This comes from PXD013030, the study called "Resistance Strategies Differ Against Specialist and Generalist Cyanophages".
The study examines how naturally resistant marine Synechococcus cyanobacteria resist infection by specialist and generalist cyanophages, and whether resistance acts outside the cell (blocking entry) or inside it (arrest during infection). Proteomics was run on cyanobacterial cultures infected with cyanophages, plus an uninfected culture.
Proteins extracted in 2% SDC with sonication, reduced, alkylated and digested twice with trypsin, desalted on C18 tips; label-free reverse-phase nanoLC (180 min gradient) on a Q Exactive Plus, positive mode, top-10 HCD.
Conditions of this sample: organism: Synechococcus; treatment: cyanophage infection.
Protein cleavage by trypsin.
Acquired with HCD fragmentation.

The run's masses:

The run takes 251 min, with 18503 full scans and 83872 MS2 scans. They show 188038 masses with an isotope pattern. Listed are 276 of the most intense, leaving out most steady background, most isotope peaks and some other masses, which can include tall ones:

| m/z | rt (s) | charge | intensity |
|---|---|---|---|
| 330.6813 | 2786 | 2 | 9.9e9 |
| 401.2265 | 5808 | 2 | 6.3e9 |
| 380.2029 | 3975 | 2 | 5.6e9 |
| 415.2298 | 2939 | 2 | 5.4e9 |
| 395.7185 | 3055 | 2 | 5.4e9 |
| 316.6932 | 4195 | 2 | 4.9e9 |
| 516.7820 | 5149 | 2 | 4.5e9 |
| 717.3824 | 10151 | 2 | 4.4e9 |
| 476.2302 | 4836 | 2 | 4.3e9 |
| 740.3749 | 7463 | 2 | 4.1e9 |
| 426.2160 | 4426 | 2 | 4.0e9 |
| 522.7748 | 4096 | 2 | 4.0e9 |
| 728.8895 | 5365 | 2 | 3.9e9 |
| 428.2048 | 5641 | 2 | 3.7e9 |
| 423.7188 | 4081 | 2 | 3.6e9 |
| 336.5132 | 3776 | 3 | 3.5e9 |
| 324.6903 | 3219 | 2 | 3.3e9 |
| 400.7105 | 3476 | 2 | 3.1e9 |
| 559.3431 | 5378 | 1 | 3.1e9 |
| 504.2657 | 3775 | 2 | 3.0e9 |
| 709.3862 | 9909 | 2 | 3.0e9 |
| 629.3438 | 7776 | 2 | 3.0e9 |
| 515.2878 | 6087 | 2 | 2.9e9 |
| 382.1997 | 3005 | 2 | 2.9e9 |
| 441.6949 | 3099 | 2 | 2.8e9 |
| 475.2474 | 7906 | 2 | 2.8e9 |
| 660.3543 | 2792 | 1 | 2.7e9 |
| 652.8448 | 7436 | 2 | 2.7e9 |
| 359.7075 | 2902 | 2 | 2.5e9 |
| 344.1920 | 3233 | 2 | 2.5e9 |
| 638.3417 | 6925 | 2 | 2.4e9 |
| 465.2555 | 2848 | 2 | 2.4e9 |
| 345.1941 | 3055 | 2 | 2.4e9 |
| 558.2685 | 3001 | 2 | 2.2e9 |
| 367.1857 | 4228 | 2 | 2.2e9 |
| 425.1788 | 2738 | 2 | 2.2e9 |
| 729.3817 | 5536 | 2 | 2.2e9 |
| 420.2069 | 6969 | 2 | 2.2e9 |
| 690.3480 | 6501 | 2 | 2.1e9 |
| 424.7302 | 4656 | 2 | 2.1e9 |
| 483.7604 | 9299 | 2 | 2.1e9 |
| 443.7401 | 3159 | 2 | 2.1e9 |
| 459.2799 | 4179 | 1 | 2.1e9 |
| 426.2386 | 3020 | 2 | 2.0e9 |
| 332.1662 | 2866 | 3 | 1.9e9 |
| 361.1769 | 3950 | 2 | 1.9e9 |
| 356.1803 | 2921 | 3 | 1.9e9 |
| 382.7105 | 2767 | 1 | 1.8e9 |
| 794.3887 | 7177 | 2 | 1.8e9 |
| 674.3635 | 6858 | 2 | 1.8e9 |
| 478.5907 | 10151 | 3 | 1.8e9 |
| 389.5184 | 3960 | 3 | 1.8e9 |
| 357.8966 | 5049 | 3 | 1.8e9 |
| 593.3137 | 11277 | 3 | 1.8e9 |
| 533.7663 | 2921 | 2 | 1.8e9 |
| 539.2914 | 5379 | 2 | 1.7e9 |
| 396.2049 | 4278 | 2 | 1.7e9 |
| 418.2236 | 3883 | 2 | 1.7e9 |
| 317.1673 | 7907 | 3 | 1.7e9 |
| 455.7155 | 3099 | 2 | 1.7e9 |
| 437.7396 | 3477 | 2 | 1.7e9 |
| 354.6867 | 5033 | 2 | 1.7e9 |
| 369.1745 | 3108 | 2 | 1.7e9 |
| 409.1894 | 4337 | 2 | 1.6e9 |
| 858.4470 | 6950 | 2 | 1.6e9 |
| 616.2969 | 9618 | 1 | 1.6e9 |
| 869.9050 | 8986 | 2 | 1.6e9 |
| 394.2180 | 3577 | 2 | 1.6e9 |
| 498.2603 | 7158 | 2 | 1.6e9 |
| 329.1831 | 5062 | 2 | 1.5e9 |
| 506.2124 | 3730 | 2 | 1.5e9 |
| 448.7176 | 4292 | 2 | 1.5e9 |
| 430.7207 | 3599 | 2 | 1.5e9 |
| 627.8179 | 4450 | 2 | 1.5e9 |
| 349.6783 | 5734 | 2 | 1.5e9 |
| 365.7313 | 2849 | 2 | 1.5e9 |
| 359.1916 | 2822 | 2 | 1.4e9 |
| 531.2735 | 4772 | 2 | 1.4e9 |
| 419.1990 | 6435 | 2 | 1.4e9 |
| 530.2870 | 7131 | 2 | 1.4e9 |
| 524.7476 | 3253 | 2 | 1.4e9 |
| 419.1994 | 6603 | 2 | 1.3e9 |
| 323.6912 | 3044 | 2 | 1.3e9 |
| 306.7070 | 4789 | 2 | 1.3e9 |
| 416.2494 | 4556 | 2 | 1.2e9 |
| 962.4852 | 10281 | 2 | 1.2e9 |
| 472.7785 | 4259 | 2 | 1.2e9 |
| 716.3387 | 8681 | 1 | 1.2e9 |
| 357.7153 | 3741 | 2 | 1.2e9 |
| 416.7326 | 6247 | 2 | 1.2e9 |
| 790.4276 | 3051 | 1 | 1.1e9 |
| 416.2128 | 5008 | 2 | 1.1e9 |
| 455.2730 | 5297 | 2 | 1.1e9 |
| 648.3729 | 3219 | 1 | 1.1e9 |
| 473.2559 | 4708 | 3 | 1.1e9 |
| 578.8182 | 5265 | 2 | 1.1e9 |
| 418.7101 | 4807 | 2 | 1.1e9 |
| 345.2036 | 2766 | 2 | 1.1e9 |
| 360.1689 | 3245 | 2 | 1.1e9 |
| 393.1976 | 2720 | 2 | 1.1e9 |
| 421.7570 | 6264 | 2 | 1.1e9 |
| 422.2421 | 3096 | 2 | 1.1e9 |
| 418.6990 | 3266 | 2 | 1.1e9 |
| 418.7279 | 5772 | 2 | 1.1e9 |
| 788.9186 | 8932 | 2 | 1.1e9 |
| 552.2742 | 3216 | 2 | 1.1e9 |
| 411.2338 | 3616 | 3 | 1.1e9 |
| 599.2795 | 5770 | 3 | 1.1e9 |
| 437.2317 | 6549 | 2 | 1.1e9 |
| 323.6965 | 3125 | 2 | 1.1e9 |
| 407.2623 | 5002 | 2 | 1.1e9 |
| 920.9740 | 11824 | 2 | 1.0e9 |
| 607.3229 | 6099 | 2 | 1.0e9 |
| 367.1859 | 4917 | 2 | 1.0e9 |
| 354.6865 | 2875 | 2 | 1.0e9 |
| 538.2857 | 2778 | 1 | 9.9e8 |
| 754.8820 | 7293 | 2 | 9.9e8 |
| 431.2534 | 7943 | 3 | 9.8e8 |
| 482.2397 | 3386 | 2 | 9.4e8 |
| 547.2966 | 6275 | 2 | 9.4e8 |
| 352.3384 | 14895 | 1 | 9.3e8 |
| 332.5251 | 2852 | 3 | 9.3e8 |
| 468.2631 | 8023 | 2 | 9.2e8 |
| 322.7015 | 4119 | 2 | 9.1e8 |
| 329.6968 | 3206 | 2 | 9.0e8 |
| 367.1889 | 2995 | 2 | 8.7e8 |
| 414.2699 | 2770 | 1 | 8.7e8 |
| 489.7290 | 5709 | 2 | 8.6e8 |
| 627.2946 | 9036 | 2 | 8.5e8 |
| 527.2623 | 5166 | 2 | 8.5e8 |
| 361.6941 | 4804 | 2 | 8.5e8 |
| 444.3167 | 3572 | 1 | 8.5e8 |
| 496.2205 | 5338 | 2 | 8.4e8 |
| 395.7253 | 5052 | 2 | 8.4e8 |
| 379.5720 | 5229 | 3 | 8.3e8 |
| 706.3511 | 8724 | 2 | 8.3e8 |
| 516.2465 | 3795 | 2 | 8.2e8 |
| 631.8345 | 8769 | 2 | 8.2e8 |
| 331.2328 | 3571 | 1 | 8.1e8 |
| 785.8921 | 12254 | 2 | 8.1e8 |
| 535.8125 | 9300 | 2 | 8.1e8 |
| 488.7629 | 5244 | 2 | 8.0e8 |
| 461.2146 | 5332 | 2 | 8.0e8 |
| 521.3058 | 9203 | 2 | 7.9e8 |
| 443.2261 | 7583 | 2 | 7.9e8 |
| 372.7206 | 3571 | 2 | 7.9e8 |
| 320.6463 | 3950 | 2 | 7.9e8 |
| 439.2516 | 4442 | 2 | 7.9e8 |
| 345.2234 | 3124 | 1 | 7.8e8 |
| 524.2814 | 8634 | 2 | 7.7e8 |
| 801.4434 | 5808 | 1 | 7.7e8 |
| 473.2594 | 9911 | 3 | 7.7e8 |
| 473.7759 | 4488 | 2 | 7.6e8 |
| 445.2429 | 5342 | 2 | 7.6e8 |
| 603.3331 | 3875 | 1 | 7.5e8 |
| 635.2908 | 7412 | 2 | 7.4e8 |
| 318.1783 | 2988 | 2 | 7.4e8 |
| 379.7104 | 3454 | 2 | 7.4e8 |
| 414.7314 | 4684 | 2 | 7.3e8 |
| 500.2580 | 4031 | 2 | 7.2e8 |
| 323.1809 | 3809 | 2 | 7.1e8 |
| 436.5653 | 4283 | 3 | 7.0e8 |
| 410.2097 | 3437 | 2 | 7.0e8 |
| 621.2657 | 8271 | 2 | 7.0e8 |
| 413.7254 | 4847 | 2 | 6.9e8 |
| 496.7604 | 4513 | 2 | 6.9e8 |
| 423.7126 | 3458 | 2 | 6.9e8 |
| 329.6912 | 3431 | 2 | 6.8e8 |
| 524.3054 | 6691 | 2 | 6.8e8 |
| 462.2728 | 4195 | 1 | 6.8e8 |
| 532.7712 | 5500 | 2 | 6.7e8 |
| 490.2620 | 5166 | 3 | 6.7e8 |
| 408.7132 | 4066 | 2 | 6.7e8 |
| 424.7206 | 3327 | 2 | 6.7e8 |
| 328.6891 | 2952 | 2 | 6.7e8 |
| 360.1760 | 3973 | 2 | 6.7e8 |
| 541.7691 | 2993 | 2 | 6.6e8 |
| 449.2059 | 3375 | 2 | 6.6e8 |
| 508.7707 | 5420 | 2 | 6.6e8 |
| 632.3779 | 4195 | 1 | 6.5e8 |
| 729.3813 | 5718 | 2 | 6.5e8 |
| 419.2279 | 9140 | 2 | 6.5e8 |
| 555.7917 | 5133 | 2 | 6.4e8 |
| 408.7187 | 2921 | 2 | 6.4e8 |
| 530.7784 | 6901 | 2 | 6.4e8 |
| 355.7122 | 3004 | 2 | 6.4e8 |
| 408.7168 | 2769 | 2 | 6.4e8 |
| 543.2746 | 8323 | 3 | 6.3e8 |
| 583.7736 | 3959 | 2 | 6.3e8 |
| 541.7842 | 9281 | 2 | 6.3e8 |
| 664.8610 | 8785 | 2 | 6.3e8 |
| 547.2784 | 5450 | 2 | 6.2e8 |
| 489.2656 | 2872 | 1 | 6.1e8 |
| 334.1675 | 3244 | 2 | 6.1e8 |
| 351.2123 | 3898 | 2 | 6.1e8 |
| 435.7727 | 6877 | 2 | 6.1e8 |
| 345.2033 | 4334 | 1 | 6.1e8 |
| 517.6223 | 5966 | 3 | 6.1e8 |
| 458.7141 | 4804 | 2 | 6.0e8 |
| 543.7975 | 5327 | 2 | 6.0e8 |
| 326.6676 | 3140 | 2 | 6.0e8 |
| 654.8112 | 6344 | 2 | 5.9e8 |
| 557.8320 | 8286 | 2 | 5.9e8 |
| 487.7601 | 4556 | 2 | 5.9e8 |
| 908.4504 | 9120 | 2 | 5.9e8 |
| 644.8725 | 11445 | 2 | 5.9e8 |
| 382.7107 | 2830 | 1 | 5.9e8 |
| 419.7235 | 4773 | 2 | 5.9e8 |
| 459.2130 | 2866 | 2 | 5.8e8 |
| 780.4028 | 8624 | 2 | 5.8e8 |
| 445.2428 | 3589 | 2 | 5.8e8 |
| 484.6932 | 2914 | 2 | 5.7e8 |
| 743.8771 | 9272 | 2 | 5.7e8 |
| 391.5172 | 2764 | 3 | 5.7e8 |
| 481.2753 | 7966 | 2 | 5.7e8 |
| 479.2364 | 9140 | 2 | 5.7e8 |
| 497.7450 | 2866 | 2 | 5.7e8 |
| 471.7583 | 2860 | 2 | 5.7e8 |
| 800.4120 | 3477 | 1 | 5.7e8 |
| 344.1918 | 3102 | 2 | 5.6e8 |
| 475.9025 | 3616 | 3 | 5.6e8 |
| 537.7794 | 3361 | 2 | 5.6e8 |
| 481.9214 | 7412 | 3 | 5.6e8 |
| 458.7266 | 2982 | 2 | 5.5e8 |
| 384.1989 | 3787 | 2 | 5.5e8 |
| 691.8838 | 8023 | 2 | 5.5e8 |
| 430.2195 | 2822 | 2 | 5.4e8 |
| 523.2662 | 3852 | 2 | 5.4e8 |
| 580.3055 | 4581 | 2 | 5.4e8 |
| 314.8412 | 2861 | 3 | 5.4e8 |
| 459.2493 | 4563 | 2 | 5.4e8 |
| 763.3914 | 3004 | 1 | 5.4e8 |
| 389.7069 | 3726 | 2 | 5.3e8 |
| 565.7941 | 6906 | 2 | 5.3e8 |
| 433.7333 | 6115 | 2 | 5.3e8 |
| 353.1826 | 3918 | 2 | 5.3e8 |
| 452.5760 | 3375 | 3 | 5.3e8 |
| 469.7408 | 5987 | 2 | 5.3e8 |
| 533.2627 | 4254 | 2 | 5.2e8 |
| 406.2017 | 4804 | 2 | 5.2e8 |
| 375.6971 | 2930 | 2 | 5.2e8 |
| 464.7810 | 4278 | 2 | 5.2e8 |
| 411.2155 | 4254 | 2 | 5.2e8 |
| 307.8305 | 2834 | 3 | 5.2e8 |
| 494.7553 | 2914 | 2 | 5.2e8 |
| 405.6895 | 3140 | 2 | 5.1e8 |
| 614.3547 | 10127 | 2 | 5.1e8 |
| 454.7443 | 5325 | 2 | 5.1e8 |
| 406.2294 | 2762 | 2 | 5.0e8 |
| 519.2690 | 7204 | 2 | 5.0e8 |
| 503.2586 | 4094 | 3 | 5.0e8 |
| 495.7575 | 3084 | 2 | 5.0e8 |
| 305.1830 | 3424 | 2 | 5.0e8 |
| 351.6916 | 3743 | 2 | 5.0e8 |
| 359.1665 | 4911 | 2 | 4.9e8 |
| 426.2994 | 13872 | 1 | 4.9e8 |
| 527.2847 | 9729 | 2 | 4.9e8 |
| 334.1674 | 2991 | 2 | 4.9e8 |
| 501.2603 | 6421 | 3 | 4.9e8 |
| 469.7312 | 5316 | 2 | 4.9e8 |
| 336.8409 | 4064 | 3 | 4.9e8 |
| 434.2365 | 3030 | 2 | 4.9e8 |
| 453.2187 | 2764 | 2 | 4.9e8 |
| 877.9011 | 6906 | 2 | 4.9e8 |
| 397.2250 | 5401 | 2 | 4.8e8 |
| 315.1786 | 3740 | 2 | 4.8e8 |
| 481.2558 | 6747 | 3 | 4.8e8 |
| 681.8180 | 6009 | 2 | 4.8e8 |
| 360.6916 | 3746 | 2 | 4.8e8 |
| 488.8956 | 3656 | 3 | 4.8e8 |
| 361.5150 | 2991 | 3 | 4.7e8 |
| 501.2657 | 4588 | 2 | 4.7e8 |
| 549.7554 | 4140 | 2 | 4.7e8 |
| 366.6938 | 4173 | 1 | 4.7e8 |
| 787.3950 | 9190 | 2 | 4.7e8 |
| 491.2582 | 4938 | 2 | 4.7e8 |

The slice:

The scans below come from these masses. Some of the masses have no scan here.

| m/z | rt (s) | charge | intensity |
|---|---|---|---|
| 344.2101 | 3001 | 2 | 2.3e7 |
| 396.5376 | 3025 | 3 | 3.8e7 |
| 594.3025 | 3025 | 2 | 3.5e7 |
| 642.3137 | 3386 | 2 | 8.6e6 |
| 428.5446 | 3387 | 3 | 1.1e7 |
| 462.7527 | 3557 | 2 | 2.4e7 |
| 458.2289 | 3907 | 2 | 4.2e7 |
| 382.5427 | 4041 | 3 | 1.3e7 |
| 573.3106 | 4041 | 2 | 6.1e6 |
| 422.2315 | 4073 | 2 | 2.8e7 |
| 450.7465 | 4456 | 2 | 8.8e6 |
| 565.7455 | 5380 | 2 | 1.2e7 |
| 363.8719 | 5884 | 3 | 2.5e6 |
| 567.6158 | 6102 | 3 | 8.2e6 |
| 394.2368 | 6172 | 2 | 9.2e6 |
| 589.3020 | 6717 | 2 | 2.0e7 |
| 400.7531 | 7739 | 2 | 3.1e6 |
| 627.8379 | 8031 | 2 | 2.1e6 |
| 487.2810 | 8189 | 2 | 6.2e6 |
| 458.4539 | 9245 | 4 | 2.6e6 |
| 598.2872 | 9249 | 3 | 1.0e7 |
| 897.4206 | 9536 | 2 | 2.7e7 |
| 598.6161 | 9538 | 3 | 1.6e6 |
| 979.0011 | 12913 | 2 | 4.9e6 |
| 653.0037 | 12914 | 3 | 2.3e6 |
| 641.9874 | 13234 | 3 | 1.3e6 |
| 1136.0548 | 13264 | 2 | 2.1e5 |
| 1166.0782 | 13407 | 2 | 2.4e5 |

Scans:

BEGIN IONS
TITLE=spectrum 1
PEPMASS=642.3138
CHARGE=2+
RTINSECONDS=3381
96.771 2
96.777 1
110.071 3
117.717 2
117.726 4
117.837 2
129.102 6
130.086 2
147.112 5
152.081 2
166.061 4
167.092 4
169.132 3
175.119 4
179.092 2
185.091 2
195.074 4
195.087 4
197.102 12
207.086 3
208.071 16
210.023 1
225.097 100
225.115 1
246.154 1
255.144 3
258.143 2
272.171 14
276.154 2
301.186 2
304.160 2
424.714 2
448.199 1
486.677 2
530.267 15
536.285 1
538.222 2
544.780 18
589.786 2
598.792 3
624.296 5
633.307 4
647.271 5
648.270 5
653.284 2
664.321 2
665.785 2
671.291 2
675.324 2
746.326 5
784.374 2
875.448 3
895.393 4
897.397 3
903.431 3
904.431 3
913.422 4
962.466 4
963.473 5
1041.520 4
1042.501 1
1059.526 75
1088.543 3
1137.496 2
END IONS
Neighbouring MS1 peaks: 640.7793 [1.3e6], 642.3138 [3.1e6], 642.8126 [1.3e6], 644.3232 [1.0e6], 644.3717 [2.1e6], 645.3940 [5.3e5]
Ions assigned: 147.112 y1 +K | 276.154 y2 +E | 875.448 y8 | 962.466 y9 +S | 1059.526 y10 +P | 530.267 y10^2+ | 598.792 y11^2+ +H | 225.097 b2 +SH | 538.222 b5 +PSE | 895.393 b9 | 448.199 b9^2+ | 1137.496 b11 +LE | 129.102 y1-H2O | 130.086 y1-NH3 | 258.143 y2-H2O | 1041.520 y10-H2O | 1042.501 y10-NH3 | 589.786 y11-H2O^2+ | 207.086 b2-H2O | 197.102 a2 | 633.307 parent-H2O^2+ | 185.091 int PS | 110.071 Imm-H | 963.473 y9 isotope
Ranked matches:
#1 SHPSEGTQALEK: 0.99

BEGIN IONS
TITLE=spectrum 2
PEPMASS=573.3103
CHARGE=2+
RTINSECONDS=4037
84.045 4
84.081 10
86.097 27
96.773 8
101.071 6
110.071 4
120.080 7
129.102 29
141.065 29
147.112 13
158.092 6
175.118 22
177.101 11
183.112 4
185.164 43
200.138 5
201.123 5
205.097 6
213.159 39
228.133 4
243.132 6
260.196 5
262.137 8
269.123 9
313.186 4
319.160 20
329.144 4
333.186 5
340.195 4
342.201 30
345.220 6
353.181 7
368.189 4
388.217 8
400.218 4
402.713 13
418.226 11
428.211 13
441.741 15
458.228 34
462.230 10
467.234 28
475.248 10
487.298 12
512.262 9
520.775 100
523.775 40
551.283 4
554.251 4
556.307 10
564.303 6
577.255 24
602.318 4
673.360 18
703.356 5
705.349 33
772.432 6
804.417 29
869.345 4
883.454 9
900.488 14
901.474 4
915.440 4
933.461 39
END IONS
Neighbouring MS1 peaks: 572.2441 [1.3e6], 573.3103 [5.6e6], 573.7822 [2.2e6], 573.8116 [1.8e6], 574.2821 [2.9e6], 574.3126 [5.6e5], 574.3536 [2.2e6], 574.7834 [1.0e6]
Ions assigned: 175.118 y1 +R | 333.186 y3 +AS | 462.230 y4 +E | 577.255 y5 +D | 705.349 y6 +K | 353.181 y6^2+ | 804.417 y7 +V | 402.713 y7^2+ | 933.461 y8 +E | 467.234 y8^2+ | 523.775 y9^2+ +L | 213.159 b2 +VL | 342.201 b3 +E | 158.092 y1-NH3 | 458.228 y8-H2O^2+ | 185.164 a2 | 564.303 parent-H2O^2+ | 243.132 int LE | 84.045 Imm-E-H2O | 84.081 Imm-K-NH3 | 86.097 Imm-L/I
Ranked matches:
#1 VLEVKDEASR: 0.99

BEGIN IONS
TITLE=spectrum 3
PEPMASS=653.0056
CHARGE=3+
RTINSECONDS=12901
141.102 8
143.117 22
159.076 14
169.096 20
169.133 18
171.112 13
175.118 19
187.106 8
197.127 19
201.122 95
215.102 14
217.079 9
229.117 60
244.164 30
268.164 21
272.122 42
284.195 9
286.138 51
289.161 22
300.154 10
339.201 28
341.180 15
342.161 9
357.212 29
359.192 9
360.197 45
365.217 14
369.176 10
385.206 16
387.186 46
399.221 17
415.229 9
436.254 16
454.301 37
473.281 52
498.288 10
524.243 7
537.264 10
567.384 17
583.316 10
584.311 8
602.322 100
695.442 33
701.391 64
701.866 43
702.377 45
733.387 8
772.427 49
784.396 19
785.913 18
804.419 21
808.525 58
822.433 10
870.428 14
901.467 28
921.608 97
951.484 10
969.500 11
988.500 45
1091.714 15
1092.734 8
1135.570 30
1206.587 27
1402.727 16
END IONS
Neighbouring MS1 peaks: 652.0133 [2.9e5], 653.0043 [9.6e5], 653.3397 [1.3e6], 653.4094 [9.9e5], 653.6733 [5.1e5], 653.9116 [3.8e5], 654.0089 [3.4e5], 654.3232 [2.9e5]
Ions assigned: 175.118 y1 +R | 289.161 y2 +N | 360.197 y3 +A | 473.281 y4 +L | 602.322 y5 +E | 701.391 y6 +V | 772.427 y7 +A | 901.467 y8 +E | 988.500 y9 +S | 1135.570 y10 +F | 1402.727 y13 +PVA | 701.866 y13^2+ | 785.913 y15^2+ +PA | 229.117 b2 +DL | 286.138 b3 +G | 387.186 b4 +T | 822.433 b9 | 969.500 b10 +F | 584.311 y5-H2O | 369.176 b4-H2O | 537.264 b6-H2O | 733.387 b8-H2O | 804.419 b9-H2O | 951.484 b10-H2O | 201.122 a2 | 359.192 a4 | 141.102 int PA-CO | 143.117 int LG-CO | 159.076 int GT | 169.096 int PA | 169.133 int PV-CO | 171.112 int LG | 197.127 int PV | 217.079 int SE | 268.164 int APV | 300.154 int EAV | 339.201 int APVA | 365.217 int PAPV | 415.229 int PVAF | 436.254 int PAPVA
Ranked matches:
#1 DLGTPAPVAFSEAVELANR: 0.99
Further peaks fit a co-eluting peptide: VDGILLQLPLPK, 2+, precursor 653.41. Ions: 215.102 b2 | 244.164 y2 | 272.122 b3 | 385.206 b4 | 454.301 y4 | 498.288 b5 | 567.384 y5 | 695.442 y6 | 808.525 y7 | 921.608 y8 | 1091.714 y10

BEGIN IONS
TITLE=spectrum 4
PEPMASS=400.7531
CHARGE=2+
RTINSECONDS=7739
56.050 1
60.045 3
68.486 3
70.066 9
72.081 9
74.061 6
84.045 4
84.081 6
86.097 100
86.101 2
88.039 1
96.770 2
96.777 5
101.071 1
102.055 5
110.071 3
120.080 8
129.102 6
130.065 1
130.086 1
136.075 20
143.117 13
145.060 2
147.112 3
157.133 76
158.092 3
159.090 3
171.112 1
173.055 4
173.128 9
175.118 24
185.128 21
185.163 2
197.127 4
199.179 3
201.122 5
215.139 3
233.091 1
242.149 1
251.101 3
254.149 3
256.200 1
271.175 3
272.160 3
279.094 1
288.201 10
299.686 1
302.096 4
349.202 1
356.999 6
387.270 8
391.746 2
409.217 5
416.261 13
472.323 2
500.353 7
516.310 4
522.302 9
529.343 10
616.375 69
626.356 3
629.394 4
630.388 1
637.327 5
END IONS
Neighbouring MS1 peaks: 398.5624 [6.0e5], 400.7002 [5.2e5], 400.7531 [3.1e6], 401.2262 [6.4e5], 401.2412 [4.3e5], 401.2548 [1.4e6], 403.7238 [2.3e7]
Ions assigned: 175.118 y1 +R | 288.201 y2 +L | 416.261 y3 +Q | 529.343 y4 +L | 616.375 y5 +S | 185.128 b2 +AL | 272.160 b3 +S | 158.092 y1-NH3 | 271.175 y2-NH3 | 299.686 y5-H2O^2+ | 254.149 b3-H2O | 157.133 a2 | 391.746 parent-H2O^2+ | 173.128 int LS-CO | 201.122 int LS | 242.149 int LQ | 60.045 Imm-S | 84.045 Imm-Q-NH3 | 86.097 Imm-L/I | 101.071 Imm-Q
Ranked matches:
#1 ALSLQLR: 0.98

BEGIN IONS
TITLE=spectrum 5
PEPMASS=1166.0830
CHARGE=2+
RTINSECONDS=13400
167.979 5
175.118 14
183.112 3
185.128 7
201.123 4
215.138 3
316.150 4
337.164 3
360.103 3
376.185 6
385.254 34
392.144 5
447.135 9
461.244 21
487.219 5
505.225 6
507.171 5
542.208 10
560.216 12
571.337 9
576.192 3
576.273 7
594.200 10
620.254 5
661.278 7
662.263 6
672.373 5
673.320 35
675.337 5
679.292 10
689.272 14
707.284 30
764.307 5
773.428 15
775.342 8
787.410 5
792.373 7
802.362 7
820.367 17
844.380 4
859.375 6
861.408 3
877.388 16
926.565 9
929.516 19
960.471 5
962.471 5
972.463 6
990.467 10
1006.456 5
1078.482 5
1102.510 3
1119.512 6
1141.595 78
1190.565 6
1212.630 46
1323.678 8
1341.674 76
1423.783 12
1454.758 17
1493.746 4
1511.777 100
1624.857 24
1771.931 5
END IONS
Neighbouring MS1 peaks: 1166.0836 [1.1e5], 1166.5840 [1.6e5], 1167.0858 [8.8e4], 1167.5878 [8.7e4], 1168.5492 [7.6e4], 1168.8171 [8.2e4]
Ions assigned: 175.118 y1 +R | 385.254 y3 +PI | 571.337 y4 +W | 672.373 y5 +T | 773.428 y6 +T | 929.516 y8 +GV | 1141.595 y10 +PD | 1212.630 y11 +A | 1341.674 y12 +E | 1454.758 y13 +I | 1511.777 y14 +G | 1624.857 y15 +I | 1771.931 y16 +F | 201.123 b2 +LS | 316.150 b3 +D | 560.216 b5 +ED | 707.284 b6 +F | 820.367 b7 +I | 877.388 b8 +G | 990.467 b9 +I | 1119.512 b10 +E | 183.112 b2-H2O | 542.208 b5-H2O | 689.272 b6-H2O | 802.362 b7-H2O | 859.375 b8-H2O | 972.463 b9-H2O | 679.292 a6 | 792.373 a7 | 360.103 int DED | 376.185 int DFI | 392.144 int EDF | 447.135 int SDED | 505.225 int EDFI | 507.171 int DEDF
Ranked matches:
#1 LSDEDFIGIEAPDGVTTWPIR: 0.90

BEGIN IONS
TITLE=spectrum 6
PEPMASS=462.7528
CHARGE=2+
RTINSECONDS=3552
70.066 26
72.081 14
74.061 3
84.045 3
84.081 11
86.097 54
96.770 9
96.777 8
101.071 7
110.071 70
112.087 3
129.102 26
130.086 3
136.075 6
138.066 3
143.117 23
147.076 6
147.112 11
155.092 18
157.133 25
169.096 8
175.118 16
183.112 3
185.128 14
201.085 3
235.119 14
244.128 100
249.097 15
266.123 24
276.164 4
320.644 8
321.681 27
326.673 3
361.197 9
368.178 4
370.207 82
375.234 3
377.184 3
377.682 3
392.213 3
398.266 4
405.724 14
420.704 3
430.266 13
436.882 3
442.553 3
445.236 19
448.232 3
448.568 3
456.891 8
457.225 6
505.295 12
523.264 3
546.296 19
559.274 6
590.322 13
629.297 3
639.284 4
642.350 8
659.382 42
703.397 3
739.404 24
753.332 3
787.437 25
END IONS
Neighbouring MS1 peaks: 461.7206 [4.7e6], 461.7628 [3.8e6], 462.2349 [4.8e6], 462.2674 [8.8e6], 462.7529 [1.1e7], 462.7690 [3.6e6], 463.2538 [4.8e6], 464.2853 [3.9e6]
Ions assigned: 175.118 y1 +R | 546.296 y6 | 659.382 y7 +L | 787.437 y8 +Q | 266.123 b2 +HQ | 523.264 b5 +LSG | 642.350 y7-NH3 | 321.681 y7-NH3^2+ | 249.097 b2-NH3 | 361.197 b3-H2O | 448.232 b4-H2O | 84.045 Imm-Q-NH3 | 86.097 Imm-L/I | 101.071 Imm-Q | 110.071 Imm-H | 112.087 Imm-R-NH3
Ranked matches:
#1 HQLSGIGGR: 0.99

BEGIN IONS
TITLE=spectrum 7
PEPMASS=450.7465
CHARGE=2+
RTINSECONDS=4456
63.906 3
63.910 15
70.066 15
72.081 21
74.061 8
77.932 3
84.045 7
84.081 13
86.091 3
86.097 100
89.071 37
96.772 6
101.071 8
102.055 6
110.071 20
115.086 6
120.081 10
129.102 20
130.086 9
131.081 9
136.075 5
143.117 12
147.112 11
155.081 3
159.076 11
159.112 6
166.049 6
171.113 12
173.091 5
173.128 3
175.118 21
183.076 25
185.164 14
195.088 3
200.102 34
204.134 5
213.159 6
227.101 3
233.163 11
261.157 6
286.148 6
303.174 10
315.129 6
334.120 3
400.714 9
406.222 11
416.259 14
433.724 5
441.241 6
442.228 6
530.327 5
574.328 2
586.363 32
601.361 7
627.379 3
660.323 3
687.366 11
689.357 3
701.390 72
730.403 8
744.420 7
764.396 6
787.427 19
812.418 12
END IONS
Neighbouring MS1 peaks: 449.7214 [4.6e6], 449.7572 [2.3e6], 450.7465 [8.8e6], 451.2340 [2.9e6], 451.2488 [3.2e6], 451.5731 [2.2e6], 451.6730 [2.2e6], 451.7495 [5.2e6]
Ions assigned: 175.118 y1 +R | 303.174 y2 +Q | 416.259 y3 +I | 586.363 y5 +GL | 701.390 y6 +D | 200.102 b2 +AQ | 315.129 b3 +D | 286.148 y2-NH3 | 812.418 y7-NH3 | 406.222 y7-H2O^2+ | 183.076 b2-NH3 | 442.228 parent-NH3^2+ | 143.117 int GL-CO | 171.113 int GL | 84.045 Imm-Q-NH3 | 86.097 Imm-L/I | 101.071 Imm-Q
Ranked matches:
#1 AQDGLIQR: 0.98

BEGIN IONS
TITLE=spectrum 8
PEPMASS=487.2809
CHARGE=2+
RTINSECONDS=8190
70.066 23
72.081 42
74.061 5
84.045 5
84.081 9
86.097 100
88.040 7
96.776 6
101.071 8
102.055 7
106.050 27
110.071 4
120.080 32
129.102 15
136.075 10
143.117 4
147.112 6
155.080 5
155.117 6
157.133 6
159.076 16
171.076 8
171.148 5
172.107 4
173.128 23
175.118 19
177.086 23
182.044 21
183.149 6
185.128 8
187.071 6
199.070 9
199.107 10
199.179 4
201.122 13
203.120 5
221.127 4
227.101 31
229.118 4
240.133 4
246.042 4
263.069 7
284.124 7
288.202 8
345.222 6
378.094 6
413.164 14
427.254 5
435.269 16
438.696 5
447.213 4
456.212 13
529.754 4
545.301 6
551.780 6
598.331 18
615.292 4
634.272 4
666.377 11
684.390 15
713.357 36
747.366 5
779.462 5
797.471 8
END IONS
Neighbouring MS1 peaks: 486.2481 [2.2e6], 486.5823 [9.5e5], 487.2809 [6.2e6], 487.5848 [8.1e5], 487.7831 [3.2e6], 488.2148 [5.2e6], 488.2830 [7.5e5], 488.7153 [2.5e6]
Ions assigned: 106.050 y1 +S | 177.086 y2 +A | 684.390 b6 | 797.471 b7 +L | 88.040 y1-H2O | 159.076 y2-H2O | 240.133 b2-H2O | 666.377 b6-H2O | 779.462 b7-H2O | 102.055 a1 | 427.254 int LEIA | 84.045 Imm-E-H2O | 84.081 Imm-K-NH3 | 86.097 Imm-L/I
Ranked matches:
#1 EKLEIALAS: 0.90
Further peaks fit a co-eluting peptide: DM[Oxidation]DYFLR, 2+, precursor 488.21. Ions: 175.118 y1 | 263.069 b2 | 288.202 y2 | 378.094 b3 | 435.269 y3 | 598.331 y4 | 713.357 y5

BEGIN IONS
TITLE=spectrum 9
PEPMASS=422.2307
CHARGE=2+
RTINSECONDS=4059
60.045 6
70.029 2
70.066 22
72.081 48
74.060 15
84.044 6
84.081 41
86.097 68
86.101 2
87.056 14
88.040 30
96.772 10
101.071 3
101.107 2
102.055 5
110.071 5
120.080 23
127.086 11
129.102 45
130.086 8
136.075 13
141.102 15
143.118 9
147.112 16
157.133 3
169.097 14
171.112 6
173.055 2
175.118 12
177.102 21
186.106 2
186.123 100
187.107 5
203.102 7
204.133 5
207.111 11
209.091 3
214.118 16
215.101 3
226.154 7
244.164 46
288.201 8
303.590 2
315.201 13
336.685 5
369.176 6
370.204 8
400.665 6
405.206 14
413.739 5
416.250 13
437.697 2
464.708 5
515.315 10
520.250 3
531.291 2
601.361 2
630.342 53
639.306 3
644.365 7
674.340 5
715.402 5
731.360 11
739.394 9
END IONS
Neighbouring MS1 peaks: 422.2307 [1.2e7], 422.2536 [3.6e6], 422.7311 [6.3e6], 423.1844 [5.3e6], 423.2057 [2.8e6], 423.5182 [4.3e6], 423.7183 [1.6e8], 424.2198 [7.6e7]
Ions assigned: 147.112 y1 +K | 244.164 y2 +P | 315.201 y3 +A | 416.250 y4 +T | 515.315 y5 +V | 630.342 y6 +D | 214.118 b2 +NV | 129.102 y1-H2O | 130.086 y1-NH3 | 226.154 y2-H2O | 87.056 a1 | 186.123 a2 | 141.102 int AP-CO | 169.097 int AP | 187.107 int VD-CO | 215.101 int VD | 70.066 Imm-P | 72.081 Imm-V | 74.060 Imm-T | 84.081 Imm-K-NH3 | 88.040 Imm-D | 101.107 Imm-K
Ranked matches:
#1 NVDVTAPK: 0.99

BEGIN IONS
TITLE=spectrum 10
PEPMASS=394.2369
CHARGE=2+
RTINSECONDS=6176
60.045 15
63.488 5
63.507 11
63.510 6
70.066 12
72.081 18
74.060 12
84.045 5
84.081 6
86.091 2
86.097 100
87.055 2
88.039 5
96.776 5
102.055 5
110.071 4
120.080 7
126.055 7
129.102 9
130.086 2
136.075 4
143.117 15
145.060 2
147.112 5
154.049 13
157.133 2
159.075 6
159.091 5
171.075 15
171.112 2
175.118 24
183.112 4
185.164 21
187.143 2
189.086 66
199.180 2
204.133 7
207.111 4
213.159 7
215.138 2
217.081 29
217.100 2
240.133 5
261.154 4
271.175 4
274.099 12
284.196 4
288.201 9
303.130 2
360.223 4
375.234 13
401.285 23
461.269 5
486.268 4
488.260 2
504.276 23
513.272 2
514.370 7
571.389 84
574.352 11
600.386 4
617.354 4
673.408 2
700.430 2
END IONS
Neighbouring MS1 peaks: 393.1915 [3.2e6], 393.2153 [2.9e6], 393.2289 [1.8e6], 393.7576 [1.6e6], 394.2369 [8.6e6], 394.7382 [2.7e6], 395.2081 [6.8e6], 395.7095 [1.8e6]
Ions assigned: 175.118 y1 +R | 288.201 y2 +I | 401.285 y3 +L | 514.370 y4 +I | 571.389 y5 +G | 700.430 y6 +E | 217.081 b2 +SE | 274.099 b3 +G | 271.175 y2-NH3 | 60.045 a1 | 189.086 a2 | 143.117 int GI-CO | 171.112 int GI | 284.196 int GIL | 84.045 Imm-E-H2O | 86.097 Imm-L/I | 102.055 Imm-E
Ranked matches:
#1 SEGILIR: 0.99

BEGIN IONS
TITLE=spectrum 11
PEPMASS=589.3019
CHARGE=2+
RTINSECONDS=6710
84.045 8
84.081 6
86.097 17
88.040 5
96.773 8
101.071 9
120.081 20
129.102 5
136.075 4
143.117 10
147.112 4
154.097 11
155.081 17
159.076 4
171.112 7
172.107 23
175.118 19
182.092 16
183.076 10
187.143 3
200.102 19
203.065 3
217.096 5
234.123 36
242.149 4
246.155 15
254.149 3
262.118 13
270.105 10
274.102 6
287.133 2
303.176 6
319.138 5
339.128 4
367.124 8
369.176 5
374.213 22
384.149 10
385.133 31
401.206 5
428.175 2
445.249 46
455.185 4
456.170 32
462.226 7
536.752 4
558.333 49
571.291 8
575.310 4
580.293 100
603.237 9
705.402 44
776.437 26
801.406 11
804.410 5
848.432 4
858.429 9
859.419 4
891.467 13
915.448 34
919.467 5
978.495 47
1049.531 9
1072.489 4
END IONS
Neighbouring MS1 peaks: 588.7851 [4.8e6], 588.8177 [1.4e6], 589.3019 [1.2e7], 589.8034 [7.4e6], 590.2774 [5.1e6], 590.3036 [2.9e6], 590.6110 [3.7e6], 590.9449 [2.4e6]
Ions assigned: 175.118 y1 +R | 303.176 y2 +Q | 374.213 y3 +A | 445.249 y4 +A | 558.333 y5 +L | 705.402 y6 +F | 776.437 y7 +A | 891.467 y8 +D | 978.495 y9 +S | 1049.531 y10 +A | 200.102 b2 +QA | 287.133 b3 +S | 182.092 b2-H2O | 183.076 b2-NH3 | 270.105 b3-NH3 | 384.149 b4-H2O | 385.133 b4-NH3 | 455.185 b5-H2O | 456.170 b5-NH3 | 603.237 b6-NH3 | 101.071 a1 | 172.107 a2 | 580.293 parent-H2O^2+ | 159.076 int AS | 203.065 int SD | 274.102 int ASD | 84.045 Imm-Q-NH3 | 86.097 Imm-L/I | 88.040 Imm-D | 120.081 Imm-F
Ranked matches:
#1 QASDAFLAAQR: 0.99

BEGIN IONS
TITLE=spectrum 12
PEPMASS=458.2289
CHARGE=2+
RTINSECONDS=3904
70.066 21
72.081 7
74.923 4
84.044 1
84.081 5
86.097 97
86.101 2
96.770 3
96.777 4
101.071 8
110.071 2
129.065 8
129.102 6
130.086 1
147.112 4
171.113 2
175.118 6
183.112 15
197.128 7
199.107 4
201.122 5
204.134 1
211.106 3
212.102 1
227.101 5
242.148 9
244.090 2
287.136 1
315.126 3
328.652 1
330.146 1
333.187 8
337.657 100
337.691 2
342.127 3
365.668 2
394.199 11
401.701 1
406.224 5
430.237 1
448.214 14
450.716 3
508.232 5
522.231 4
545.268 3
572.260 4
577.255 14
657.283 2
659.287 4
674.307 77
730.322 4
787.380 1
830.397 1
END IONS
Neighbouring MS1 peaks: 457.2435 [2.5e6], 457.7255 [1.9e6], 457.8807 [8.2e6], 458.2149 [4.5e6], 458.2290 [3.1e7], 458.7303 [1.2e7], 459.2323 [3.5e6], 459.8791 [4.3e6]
Ions assigned: 175.118 y1 +R | 333.187 y3 +SA | 448.214 y4 +D | 577.255 y5 +E | 674.307 y6 +P | 337.657 y6^2+ | 394.199 y7^2+ +L | 129.065 b2 +GA | 242.148 b3 +L | 657.283 y6-NH3 | 328.652 y6-H2O^2+ | 101.071 a2 | 199.107 int PE-CO | 227.101 int PE | 342.127 int PED | 70.066 Imm-P | 84.044 Imm-E-H2O | 86.097 Imm-L/I
Ranked matches:
#1 GALPEDSAR: 0.99

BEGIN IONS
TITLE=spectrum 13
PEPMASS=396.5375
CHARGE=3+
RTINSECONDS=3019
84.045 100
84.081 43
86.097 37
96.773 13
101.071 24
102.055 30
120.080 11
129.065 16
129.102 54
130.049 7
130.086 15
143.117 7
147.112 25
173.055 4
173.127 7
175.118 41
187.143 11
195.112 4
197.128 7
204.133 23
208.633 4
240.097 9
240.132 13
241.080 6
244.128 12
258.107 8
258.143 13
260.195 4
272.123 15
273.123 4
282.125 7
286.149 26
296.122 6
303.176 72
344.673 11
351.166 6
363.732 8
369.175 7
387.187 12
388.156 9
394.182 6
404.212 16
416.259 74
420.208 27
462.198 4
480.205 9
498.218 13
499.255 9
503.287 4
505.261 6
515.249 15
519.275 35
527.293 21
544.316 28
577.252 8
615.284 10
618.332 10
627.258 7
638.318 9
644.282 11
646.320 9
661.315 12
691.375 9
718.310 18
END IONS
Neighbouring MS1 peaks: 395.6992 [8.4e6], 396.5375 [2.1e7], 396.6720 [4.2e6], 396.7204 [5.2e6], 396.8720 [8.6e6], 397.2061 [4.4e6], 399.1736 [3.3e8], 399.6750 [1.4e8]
Ions assigned: 175.118 y1 +R | 303.176 y2 +Q | 416.259 y3 +L | 208.633 y3^2+ | 544.316 y4 +Q | 258.143 b2 +KE | 387.187 b3 +E | 644.282 b5 +QE | 286.149 y2-NH3 | 527.293 y4-NH3 | 240.132 b2-H2O | 369.175 b3-H2O | 498.218 b4-NH3 | 627.258 b5-NH3 | 84.045 Imm-E-H2O | 84.081 Imm-K-NH3 | 86.097 Imm-L/I | 101.071 Imm-Q | 102.055 Imm-E
Ranked matches:
#1 KEEQEQLQR: 0.99

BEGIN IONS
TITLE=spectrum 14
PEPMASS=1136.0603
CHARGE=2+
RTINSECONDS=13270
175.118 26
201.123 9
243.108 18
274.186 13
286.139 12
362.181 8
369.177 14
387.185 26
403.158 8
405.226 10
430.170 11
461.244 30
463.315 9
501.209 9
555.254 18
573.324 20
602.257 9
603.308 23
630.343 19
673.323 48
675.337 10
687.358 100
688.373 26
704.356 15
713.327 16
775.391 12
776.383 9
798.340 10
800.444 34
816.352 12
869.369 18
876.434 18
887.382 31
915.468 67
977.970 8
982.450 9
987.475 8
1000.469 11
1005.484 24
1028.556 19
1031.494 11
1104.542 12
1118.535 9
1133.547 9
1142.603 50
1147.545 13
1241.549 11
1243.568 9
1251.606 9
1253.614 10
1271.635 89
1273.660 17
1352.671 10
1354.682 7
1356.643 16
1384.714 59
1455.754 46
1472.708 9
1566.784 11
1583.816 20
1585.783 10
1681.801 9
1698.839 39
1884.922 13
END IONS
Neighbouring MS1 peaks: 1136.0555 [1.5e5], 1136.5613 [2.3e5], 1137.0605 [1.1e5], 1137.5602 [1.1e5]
Ions assigned: 175.118 y1 +R | 274.186 y2 +V | 405.226 y3 +M | 630.343 y6 +GPA | 687.358 y7 +G | 800.444 y8 +I | 915.468 y9 +D | 1028.556 y10 +I | 1142.603 y11 +N | 1271.635 y12 +E | 1384.714 y13 +I | 1455.754 y14 +A | 1583.816 y15 +Q | 1698.839 y16 +D | 1884.922 y17 +W | 286.139 b3 +ADV | 387.185 b4 +T | 816.352 b7 +WDQ | 887.382 b8 +A | 1000.469 b9 +I | 1356.643 b12 +ENI | 1253.614 y12-H2O | 1566.784 y15-NH3 | 369.177 b4-H2O | 555.254 b5-H2O | 798.340 b7-H2O | 869.369 b8-H2O | 982.450 b9-H2O | 201.123 int VT | 403.158 int TWD | 430.170 int WDQ | 501.209 int WDQA
Ranked matches:
#1 ADVTWDQAIENIDIGGPAMVR: 0.99

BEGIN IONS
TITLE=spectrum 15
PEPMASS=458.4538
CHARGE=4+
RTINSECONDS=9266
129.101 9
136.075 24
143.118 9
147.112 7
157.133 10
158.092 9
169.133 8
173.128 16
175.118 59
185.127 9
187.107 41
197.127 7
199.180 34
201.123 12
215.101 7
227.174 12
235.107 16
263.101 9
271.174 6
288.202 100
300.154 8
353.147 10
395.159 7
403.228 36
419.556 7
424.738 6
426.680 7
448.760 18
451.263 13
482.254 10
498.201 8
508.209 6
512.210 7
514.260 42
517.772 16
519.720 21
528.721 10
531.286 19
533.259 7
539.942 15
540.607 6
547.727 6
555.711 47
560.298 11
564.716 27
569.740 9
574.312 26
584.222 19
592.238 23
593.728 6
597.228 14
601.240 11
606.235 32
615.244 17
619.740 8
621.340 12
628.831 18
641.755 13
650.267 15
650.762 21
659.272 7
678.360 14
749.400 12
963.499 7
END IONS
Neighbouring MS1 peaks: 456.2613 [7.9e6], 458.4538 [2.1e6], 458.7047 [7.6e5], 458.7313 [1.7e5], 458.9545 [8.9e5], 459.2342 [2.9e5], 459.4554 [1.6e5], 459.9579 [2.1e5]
Ions assigned: 175.118 y1 +R | 288.202 y2 +I | 403.228 y3 +D | 531.286 y4 +Q | 569.740 y10^2+ | 158.092 y1-NH3 | 271.174 y2-NH3 | 514.260 y4-NH3 | 136.075 Imm-Y
Ranked matches:
#1 EGYFPVAPNDTAQDIR, carrying a calcium ion in place of two protons (+37.947 Da) at an undetermined site: 0.40

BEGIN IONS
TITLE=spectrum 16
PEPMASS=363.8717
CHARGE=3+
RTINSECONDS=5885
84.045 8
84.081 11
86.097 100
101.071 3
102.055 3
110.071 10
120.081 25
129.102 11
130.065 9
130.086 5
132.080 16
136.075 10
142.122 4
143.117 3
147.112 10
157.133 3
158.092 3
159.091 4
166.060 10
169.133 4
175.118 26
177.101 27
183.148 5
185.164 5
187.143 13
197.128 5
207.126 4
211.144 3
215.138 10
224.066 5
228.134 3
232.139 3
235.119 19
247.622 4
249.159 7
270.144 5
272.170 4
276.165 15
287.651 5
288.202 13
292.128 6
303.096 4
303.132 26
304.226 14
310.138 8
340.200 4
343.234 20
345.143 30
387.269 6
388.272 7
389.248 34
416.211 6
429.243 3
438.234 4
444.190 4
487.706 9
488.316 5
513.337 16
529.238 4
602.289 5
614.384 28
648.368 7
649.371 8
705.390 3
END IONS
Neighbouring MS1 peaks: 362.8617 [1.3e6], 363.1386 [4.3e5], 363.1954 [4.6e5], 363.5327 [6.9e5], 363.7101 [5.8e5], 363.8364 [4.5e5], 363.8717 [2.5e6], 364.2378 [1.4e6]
Ions assigned: 175.118 y1 +R | 276.165 y2 +T | 389.248 y3 +I | 488.316 y4 +V | 416.211 b3 +TK[Carbamidomethyl]E | 602.289 b4 +W | 158.092 y1-NH3 | 270.144 b2-NH3 | 84.045 Imm-E-H2O | 86.097 Imm-L/I | 102.055 Imm-E | 159.091 Imm-W
Ranked matches:
#1 TK[Carbamidomethyl]EWVITR: 0.35
#2 [Carbamidomethyl]-TKEWVITR: 0.35
Too few site-determining ions to place the modification firmly.

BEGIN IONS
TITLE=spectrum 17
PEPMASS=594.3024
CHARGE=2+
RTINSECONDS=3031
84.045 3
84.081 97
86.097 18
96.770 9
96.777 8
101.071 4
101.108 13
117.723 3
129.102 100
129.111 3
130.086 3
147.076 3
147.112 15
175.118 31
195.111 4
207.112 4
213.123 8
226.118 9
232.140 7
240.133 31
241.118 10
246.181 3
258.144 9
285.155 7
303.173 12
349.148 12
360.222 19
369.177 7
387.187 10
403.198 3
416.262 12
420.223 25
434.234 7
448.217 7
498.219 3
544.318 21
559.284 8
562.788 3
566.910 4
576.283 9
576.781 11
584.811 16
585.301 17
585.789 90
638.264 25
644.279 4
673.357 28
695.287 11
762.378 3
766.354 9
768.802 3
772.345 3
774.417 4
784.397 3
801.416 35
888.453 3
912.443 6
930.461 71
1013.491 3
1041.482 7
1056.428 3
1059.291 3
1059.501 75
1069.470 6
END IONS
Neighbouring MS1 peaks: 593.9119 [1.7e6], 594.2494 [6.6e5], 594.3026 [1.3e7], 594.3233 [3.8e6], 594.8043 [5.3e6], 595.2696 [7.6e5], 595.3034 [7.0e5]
Same neutral mass as scan 13, in a different charge state and at about the same time. Recurring here: scan 13's b2, b3, b5, y1, y2, y3 and y4.
Ions assigned: 175.118 y1 +R | 303.173 y2 +Q | 416.262 y3 +L | 544.318 y4 +Q | 673.357 y5 +E | 801.416 y6 +Q | 930.461 y7 +E | 1059.501 y8 +E | 258.144 b2 +KE | 387.187 b3 +E | 644.279 b5 +QE | 772.345 b6 +Q | 1013.491 b8 +LQ | 784.397 y6-NH3 | 912.443 y7-H2O | 1041.482 y8-H2O | 240.133 b2-H2O | 241.118 b2-NH3 | 369.177 b3-H2O | 498.219 b4-NH3 | 101.108 a1 | 585.301 parent-H2O^2+ | 585.789 parent-NH3^2+ | 84.045 Imm-E-H2O | 84.081 Imm-K-NH3 | 86.097 Imm-L/I | 101.071 Imm-Q | 129.111 Imm-R
Ranked matches:
#1 KEEQEQLQR: 0.99

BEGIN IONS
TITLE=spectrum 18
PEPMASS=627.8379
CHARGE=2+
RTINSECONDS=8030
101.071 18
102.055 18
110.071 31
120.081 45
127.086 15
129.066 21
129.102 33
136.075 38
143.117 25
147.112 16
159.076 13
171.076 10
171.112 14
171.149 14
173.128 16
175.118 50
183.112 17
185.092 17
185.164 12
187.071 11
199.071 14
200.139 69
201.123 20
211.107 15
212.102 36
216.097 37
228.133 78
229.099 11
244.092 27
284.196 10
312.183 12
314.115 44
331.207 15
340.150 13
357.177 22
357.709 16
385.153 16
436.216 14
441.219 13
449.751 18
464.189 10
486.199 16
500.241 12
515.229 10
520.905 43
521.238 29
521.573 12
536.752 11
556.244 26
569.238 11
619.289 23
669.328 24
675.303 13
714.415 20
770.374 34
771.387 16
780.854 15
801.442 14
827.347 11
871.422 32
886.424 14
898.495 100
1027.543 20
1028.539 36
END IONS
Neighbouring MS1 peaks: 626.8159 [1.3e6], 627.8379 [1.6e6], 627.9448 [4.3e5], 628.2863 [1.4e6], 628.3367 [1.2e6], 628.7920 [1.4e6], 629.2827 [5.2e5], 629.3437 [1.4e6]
Ions assigned: 175.118 y1 +R | 714.415 y6 | 357.709 y6^2+ | 801.442 y7 +S | 898.495 y8 +P | 449.751 y8^2+ | 1027.543 y9 +E | 228.133 b2 +IN | 357.177 b3 +E | 211.107 b2-NH3 | 340.150 b3-NH3 | 436.216 b4-H2O | 200.139 a2 | 102.055 Imm-E
Ranked matches:
#1 INEPSPSLLER: 0.99

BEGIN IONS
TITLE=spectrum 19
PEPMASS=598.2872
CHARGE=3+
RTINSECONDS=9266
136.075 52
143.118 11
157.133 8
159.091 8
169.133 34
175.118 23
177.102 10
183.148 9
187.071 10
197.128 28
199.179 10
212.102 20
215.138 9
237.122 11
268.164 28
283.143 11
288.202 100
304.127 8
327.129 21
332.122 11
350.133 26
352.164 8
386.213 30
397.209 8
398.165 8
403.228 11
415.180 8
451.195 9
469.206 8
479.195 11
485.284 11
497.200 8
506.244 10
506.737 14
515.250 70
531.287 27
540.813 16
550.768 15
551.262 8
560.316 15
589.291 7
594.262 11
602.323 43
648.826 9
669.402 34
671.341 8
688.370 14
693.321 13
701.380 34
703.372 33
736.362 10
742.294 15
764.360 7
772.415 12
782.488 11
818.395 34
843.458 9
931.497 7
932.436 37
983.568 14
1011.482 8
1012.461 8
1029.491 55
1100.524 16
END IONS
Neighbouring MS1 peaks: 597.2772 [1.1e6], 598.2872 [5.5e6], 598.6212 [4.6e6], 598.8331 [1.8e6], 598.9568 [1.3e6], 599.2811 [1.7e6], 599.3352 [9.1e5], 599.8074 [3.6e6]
Ions assigned: 175.118 y1 +R | 288.202 y2 +I | 403.228 y3 +D | 531.287 y4 +Q | 602.323 y5 +A | 703.372 y6 +T | 818.395 y7 +D | 932.436 y8 +N | 1029.491 y9 +P | 515.250 y9^2+ | 1100.524 y10 +A | 550.768 y10^2+ | 648.826 y12^2+ +PV | 187.071 b2 +EG | 350.133 b3 +Y | 497.200 b4 +F | 693.321 b6 +PV | 764.360 b7 +A | 1011.482 y9-H2O | 1012.461 y9-NH3 | 506.244 y9-H2O^2+ | 506.737 y9-NH3^2+ | 332.122 b3-H2O | 479.195 b4-H2O | 469.206 a4 | 736.362 a7 | 169.133 int PV-CO | 197.128 int PV | 212.102 int PN | 268.164 int PVA | 327.129 int PND | 398.165 int APND | 136.075 Imm-Y
Ranked matches:
#1 EGYFPVAPNDTAQDIR: 0.99

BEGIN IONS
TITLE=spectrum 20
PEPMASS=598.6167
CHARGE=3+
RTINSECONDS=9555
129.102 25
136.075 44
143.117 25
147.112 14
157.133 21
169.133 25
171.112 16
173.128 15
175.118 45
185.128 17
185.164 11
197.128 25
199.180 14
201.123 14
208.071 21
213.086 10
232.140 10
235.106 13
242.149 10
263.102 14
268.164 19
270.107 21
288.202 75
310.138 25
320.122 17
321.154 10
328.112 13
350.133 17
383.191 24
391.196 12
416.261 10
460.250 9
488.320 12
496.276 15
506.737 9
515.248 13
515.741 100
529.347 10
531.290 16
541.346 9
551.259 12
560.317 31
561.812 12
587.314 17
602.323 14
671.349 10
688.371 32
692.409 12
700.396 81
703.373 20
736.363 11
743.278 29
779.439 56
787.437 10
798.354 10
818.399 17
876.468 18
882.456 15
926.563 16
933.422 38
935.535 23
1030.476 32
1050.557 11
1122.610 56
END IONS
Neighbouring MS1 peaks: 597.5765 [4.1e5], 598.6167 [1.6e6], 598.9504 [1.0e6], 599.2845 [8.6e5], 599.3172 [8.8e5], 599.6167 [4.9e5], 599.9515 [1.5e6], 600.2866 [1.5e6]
Compared with scan 19, this peptide measures about 0.99 Da heavier. The peaks in common include scan 19's b3, y1, y2, y4, y5, y6 and y7. Shifted by that mass, divided by the ion's charge: scan 19's y8 to 933.422, y9 to 1030.476, y9^2+ to 515.741, y10^2+ to 551.259.
Ions assigned: 175.118 y1 +R | 288.202 y2 +I | 531.290 y4 +QD | 602.323 y5 +A | 703.373 y6 +T | 818.399 y7 +D | 933.422 y8 +N[Deamidated] | 1030.476 y9 +P | 515.741 y9^2+ | 551.259 y10^2+ +A | 350.133 b3 +EGY | 506.737 y9-H2O^2+ | 268.164 int PVA | 328.112 int PN[Deamidated]D | 383.191 int VAPN[Deamidated] | 136.075 Imm-Y
Ranked matches:
#1 EGYFPVAPN[Deamidated]DTAQDIR: 0.99

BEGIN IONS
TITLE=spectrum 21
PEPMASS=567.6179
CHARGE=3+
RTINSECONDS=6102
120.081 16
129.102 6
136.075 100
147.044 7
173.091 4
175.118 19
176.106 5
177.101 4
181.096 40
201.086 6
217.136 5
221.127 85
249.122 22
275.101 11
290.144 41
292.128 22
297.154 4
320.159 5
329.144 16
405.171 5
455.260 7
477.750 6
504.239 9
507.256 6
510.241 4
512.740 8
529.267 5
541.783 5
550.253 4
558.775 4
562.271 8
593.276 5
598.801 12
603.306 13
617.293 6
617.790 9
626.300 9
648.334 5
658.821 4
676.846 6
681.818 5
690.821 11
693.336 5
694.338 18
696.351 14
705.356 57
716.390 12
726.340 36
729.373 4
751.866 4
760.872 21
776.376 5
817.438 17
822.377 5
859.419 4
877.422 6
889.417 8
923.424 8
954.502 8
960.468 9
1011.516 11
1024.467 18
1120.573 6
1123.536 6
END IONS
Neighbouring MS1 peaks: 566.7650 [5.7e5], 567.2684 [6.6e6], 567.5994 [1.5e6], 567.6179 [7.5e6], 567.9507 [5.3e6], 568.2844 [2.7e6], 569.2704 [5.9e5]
Ions assigned: 175.118 y1 +R | 290.144 y2 +D | 405.171 y3 +D | 504.239 y4 +V | 603.306 y5 +V | 716.390 y6 +I | 817.438 y7 +T | 954.502 y8 +H | 477.750 y8^2+ | 1011.516 y9 +G | 541.783 y10^2+ +A | 598.801 y11^2+ +N | 648.334 y12^2+ +V | 676.846 y13^2+ +G | 705.356 y14^2+ +G | 292.128 b2 +YQ | 696.351 y14-H2O^2+ | 760.872 y15-NH3^2+ | 275.101 b2-NH3 | 136.075 Imm-Y
Ranked matches:
#1 YQGGVNAGHTIVVDDR: 0.99
Further peaks fit a co-eluting peptide: TFAEQVTTEEM[Oxidation]NKR, 3+, precursor 567.27. Ions: 249.122 b2 | 320.159 b3 | 822.377 y6 | 923.424 y7 | 1024.467 y8 | 1123.536 y9

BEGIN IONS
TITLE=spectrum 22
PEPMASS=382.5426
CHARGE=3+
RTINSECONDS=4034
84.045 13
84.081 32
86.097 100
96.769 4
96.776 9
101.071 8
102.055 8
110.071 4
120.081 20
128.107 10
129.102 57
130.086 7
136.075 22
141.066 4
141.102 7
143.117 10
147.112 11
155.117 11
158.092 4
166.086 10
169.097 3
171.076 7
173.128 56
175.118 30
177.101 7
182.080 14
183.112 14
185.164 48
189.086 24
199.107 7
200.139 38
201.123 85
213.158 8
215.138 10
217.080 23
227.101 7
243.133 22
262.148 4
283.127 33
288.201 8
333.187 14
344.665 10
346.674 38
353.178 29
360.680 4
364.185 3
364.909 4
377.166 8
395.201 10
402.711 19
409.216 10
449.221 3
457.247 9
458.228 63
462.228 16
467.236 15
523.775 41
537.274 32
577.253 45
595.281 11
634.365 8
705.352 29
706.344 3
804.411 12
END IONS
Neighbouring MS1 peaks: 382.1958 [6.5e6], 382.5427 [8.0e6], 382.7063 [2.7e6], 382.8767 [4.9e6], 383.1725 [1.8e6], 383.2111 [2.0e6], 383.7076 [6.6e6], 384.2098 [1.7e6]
The same neutral mass as scan 2, in a different charge state and at about the same time. The peaks in common include that scan's y4, y5, y6, y6^2+, y7, y7^2+, y8^2+ and y9^2+.
Ions assigned: 175.118 y1 +R | 262.148 y2 +S | 333.187 y3 +A | 462.228 y4 +E | 577.253 y5 +D | 705.352 y6 +K | 353.178 y6^2+ | 804.411 y7 +V | 402.711 y7^2+ | 467.236 y8^2+ +E | 523.775 y9^2+ +L | 213.158 b2 +VL | 158.092 y1-NH3 | 344.665 y6-NH3^2+ | 458.228 y8-H2O^2+ | 185.164 a2 | 84.045 Imm-E-H2O | 84.081 Imm-K-NH3 | 86.097 Imm-L/I | 102.055 Imm-E
Ranked matches:
#1 VLEVKDEASR: 0.99

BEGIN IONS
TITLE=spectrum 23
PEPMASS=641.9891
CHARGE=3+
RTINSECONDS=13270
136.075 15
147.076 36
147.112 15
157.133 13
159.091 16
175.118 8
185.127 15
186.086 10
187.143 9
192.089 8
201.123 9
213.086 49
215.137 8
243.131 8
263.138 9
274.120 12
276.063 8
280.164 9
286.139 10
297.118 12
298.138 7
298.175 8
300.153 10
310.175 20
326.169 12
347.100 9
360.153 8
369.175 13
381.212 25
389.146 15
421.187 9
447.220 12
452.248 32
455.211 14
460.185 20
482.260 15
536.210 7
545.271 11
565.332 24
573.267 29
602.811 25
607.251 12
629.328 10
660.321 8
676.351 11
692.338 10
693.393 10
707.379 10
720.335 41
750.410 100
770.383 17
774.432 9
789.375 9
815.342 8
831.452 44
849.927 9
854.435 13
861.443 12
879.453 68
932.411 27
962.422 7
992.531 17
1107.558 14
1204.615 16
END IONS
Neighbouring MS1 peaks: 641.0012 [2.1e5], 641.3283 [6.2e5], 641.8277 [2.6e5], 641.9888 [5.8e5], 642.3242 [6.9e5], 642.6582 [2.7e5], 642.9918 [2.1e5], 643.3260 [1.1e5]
Ions assigned: 147.112 y1 +K | 310.175 y2 +Y | 381.212 y3 +A | 452.248 y4 +A | 565.332 y5 +L | 693.393 y6 +Q | 750.410 y7 +G | 879.453 y8 +E | 992.531 y9 +I | 1107.558 y10 +D | 1204.615 y11 +P | 602.811 y11^2+ | 676.351 y12^2+ +F | 185.127 b2 +LA | 300.153 b3 +D | 460.185 b4 +C[Carbamidomethyl] | 573.267 b5 +I | 720.335 b6 +F | 932.411 b8 +PD | 147.076 y2-NH3^2+ | 861.443 y8-H2O | 157.133 a2 | 545.271 a5 | 692.338 a6 | 186.086 int GQ | 213.086 int PD | 215.137 int IE-CO | 243.131 int IE | 274.120 int C[Carbamidomethyl]I | 276.063 int DC[Carbamidomethyl] | 326.169 int PDI | 347.100 int ADC[Carbamidomethyl] | 360.153 int FPD | 389.146 int DC[Carbamidomethyl]I | 421.187 int C[Carbamidomethyl]IF | 455.211 int PDIE | 136.075 Imm-Y
Ranked matches:
#1 LADC[Carbamidomethyl]IFPDIEGQLAAYK: 0.99

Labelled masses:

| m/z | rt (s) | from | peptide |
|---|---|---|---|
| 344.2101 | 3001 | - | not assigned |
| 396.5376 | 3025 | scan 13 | KEEQEQLQR |
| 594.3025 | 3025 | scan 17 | KEEQEQLQR |
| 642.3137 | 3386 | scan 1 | SHPSEGTQALEK |
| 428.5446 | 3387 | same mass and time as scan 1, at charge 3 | SHPSEGTQALEK |
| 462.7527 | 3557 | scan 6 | HQLSGIGGR |
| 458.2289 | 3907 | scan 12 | GALPEDSAR |
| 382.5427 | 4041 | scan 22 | VLEVKDEASR |
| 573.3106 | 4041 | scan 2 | VLEVKDEASR |
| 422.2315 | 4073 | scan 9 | NVDVTAPK |
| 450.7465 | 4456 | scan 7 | AQDGLIQR |
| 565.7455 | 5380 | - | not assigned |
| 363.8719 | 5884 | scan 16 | TK[Carbamidomethyl]EWVITR (only a guess) |
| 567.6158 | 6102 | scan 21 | YQGGVNAGHTIVVDDR |
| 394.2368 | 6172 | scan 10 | SEGILIR |
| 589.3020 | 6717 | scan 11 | QASDAFLAAQR |
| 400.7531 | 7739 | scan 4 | ALSLQLR |
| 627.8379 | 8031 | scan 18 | INEPSPSLLER |
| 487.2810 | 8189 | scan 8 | EKLEIALAS |
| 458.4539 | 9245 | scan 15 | EGYFPVAPNDTAQDIR plus a calcium ion in place of two protons (+37.947 Da), site not determined (only a guess) |
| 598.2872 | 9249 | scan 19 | EGYFPVAPNDTAQDIR |
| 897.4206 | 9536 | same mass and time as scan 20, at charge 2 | EGYFPVAPN[Deamidated]DTAQDIR |
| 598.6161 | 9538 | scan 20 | EGYFPVAPN[Deamidated]DTAQDIR |
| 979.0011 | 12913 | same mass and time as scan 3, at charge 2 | DLGTPAPVAFSEAVELANR |
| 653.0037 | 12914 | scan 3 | DLGTPAPVAFSEAVELANR |
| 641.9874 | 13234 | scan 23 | LADC[Carbamidomethyl]IFPDIEGQLAAYK |
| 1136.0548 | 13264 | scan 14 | ADVTWDQAIENIDIGGPAMVR |
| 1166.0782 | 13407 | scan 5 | LSDEDFIGIEAPDGVTTWPIR |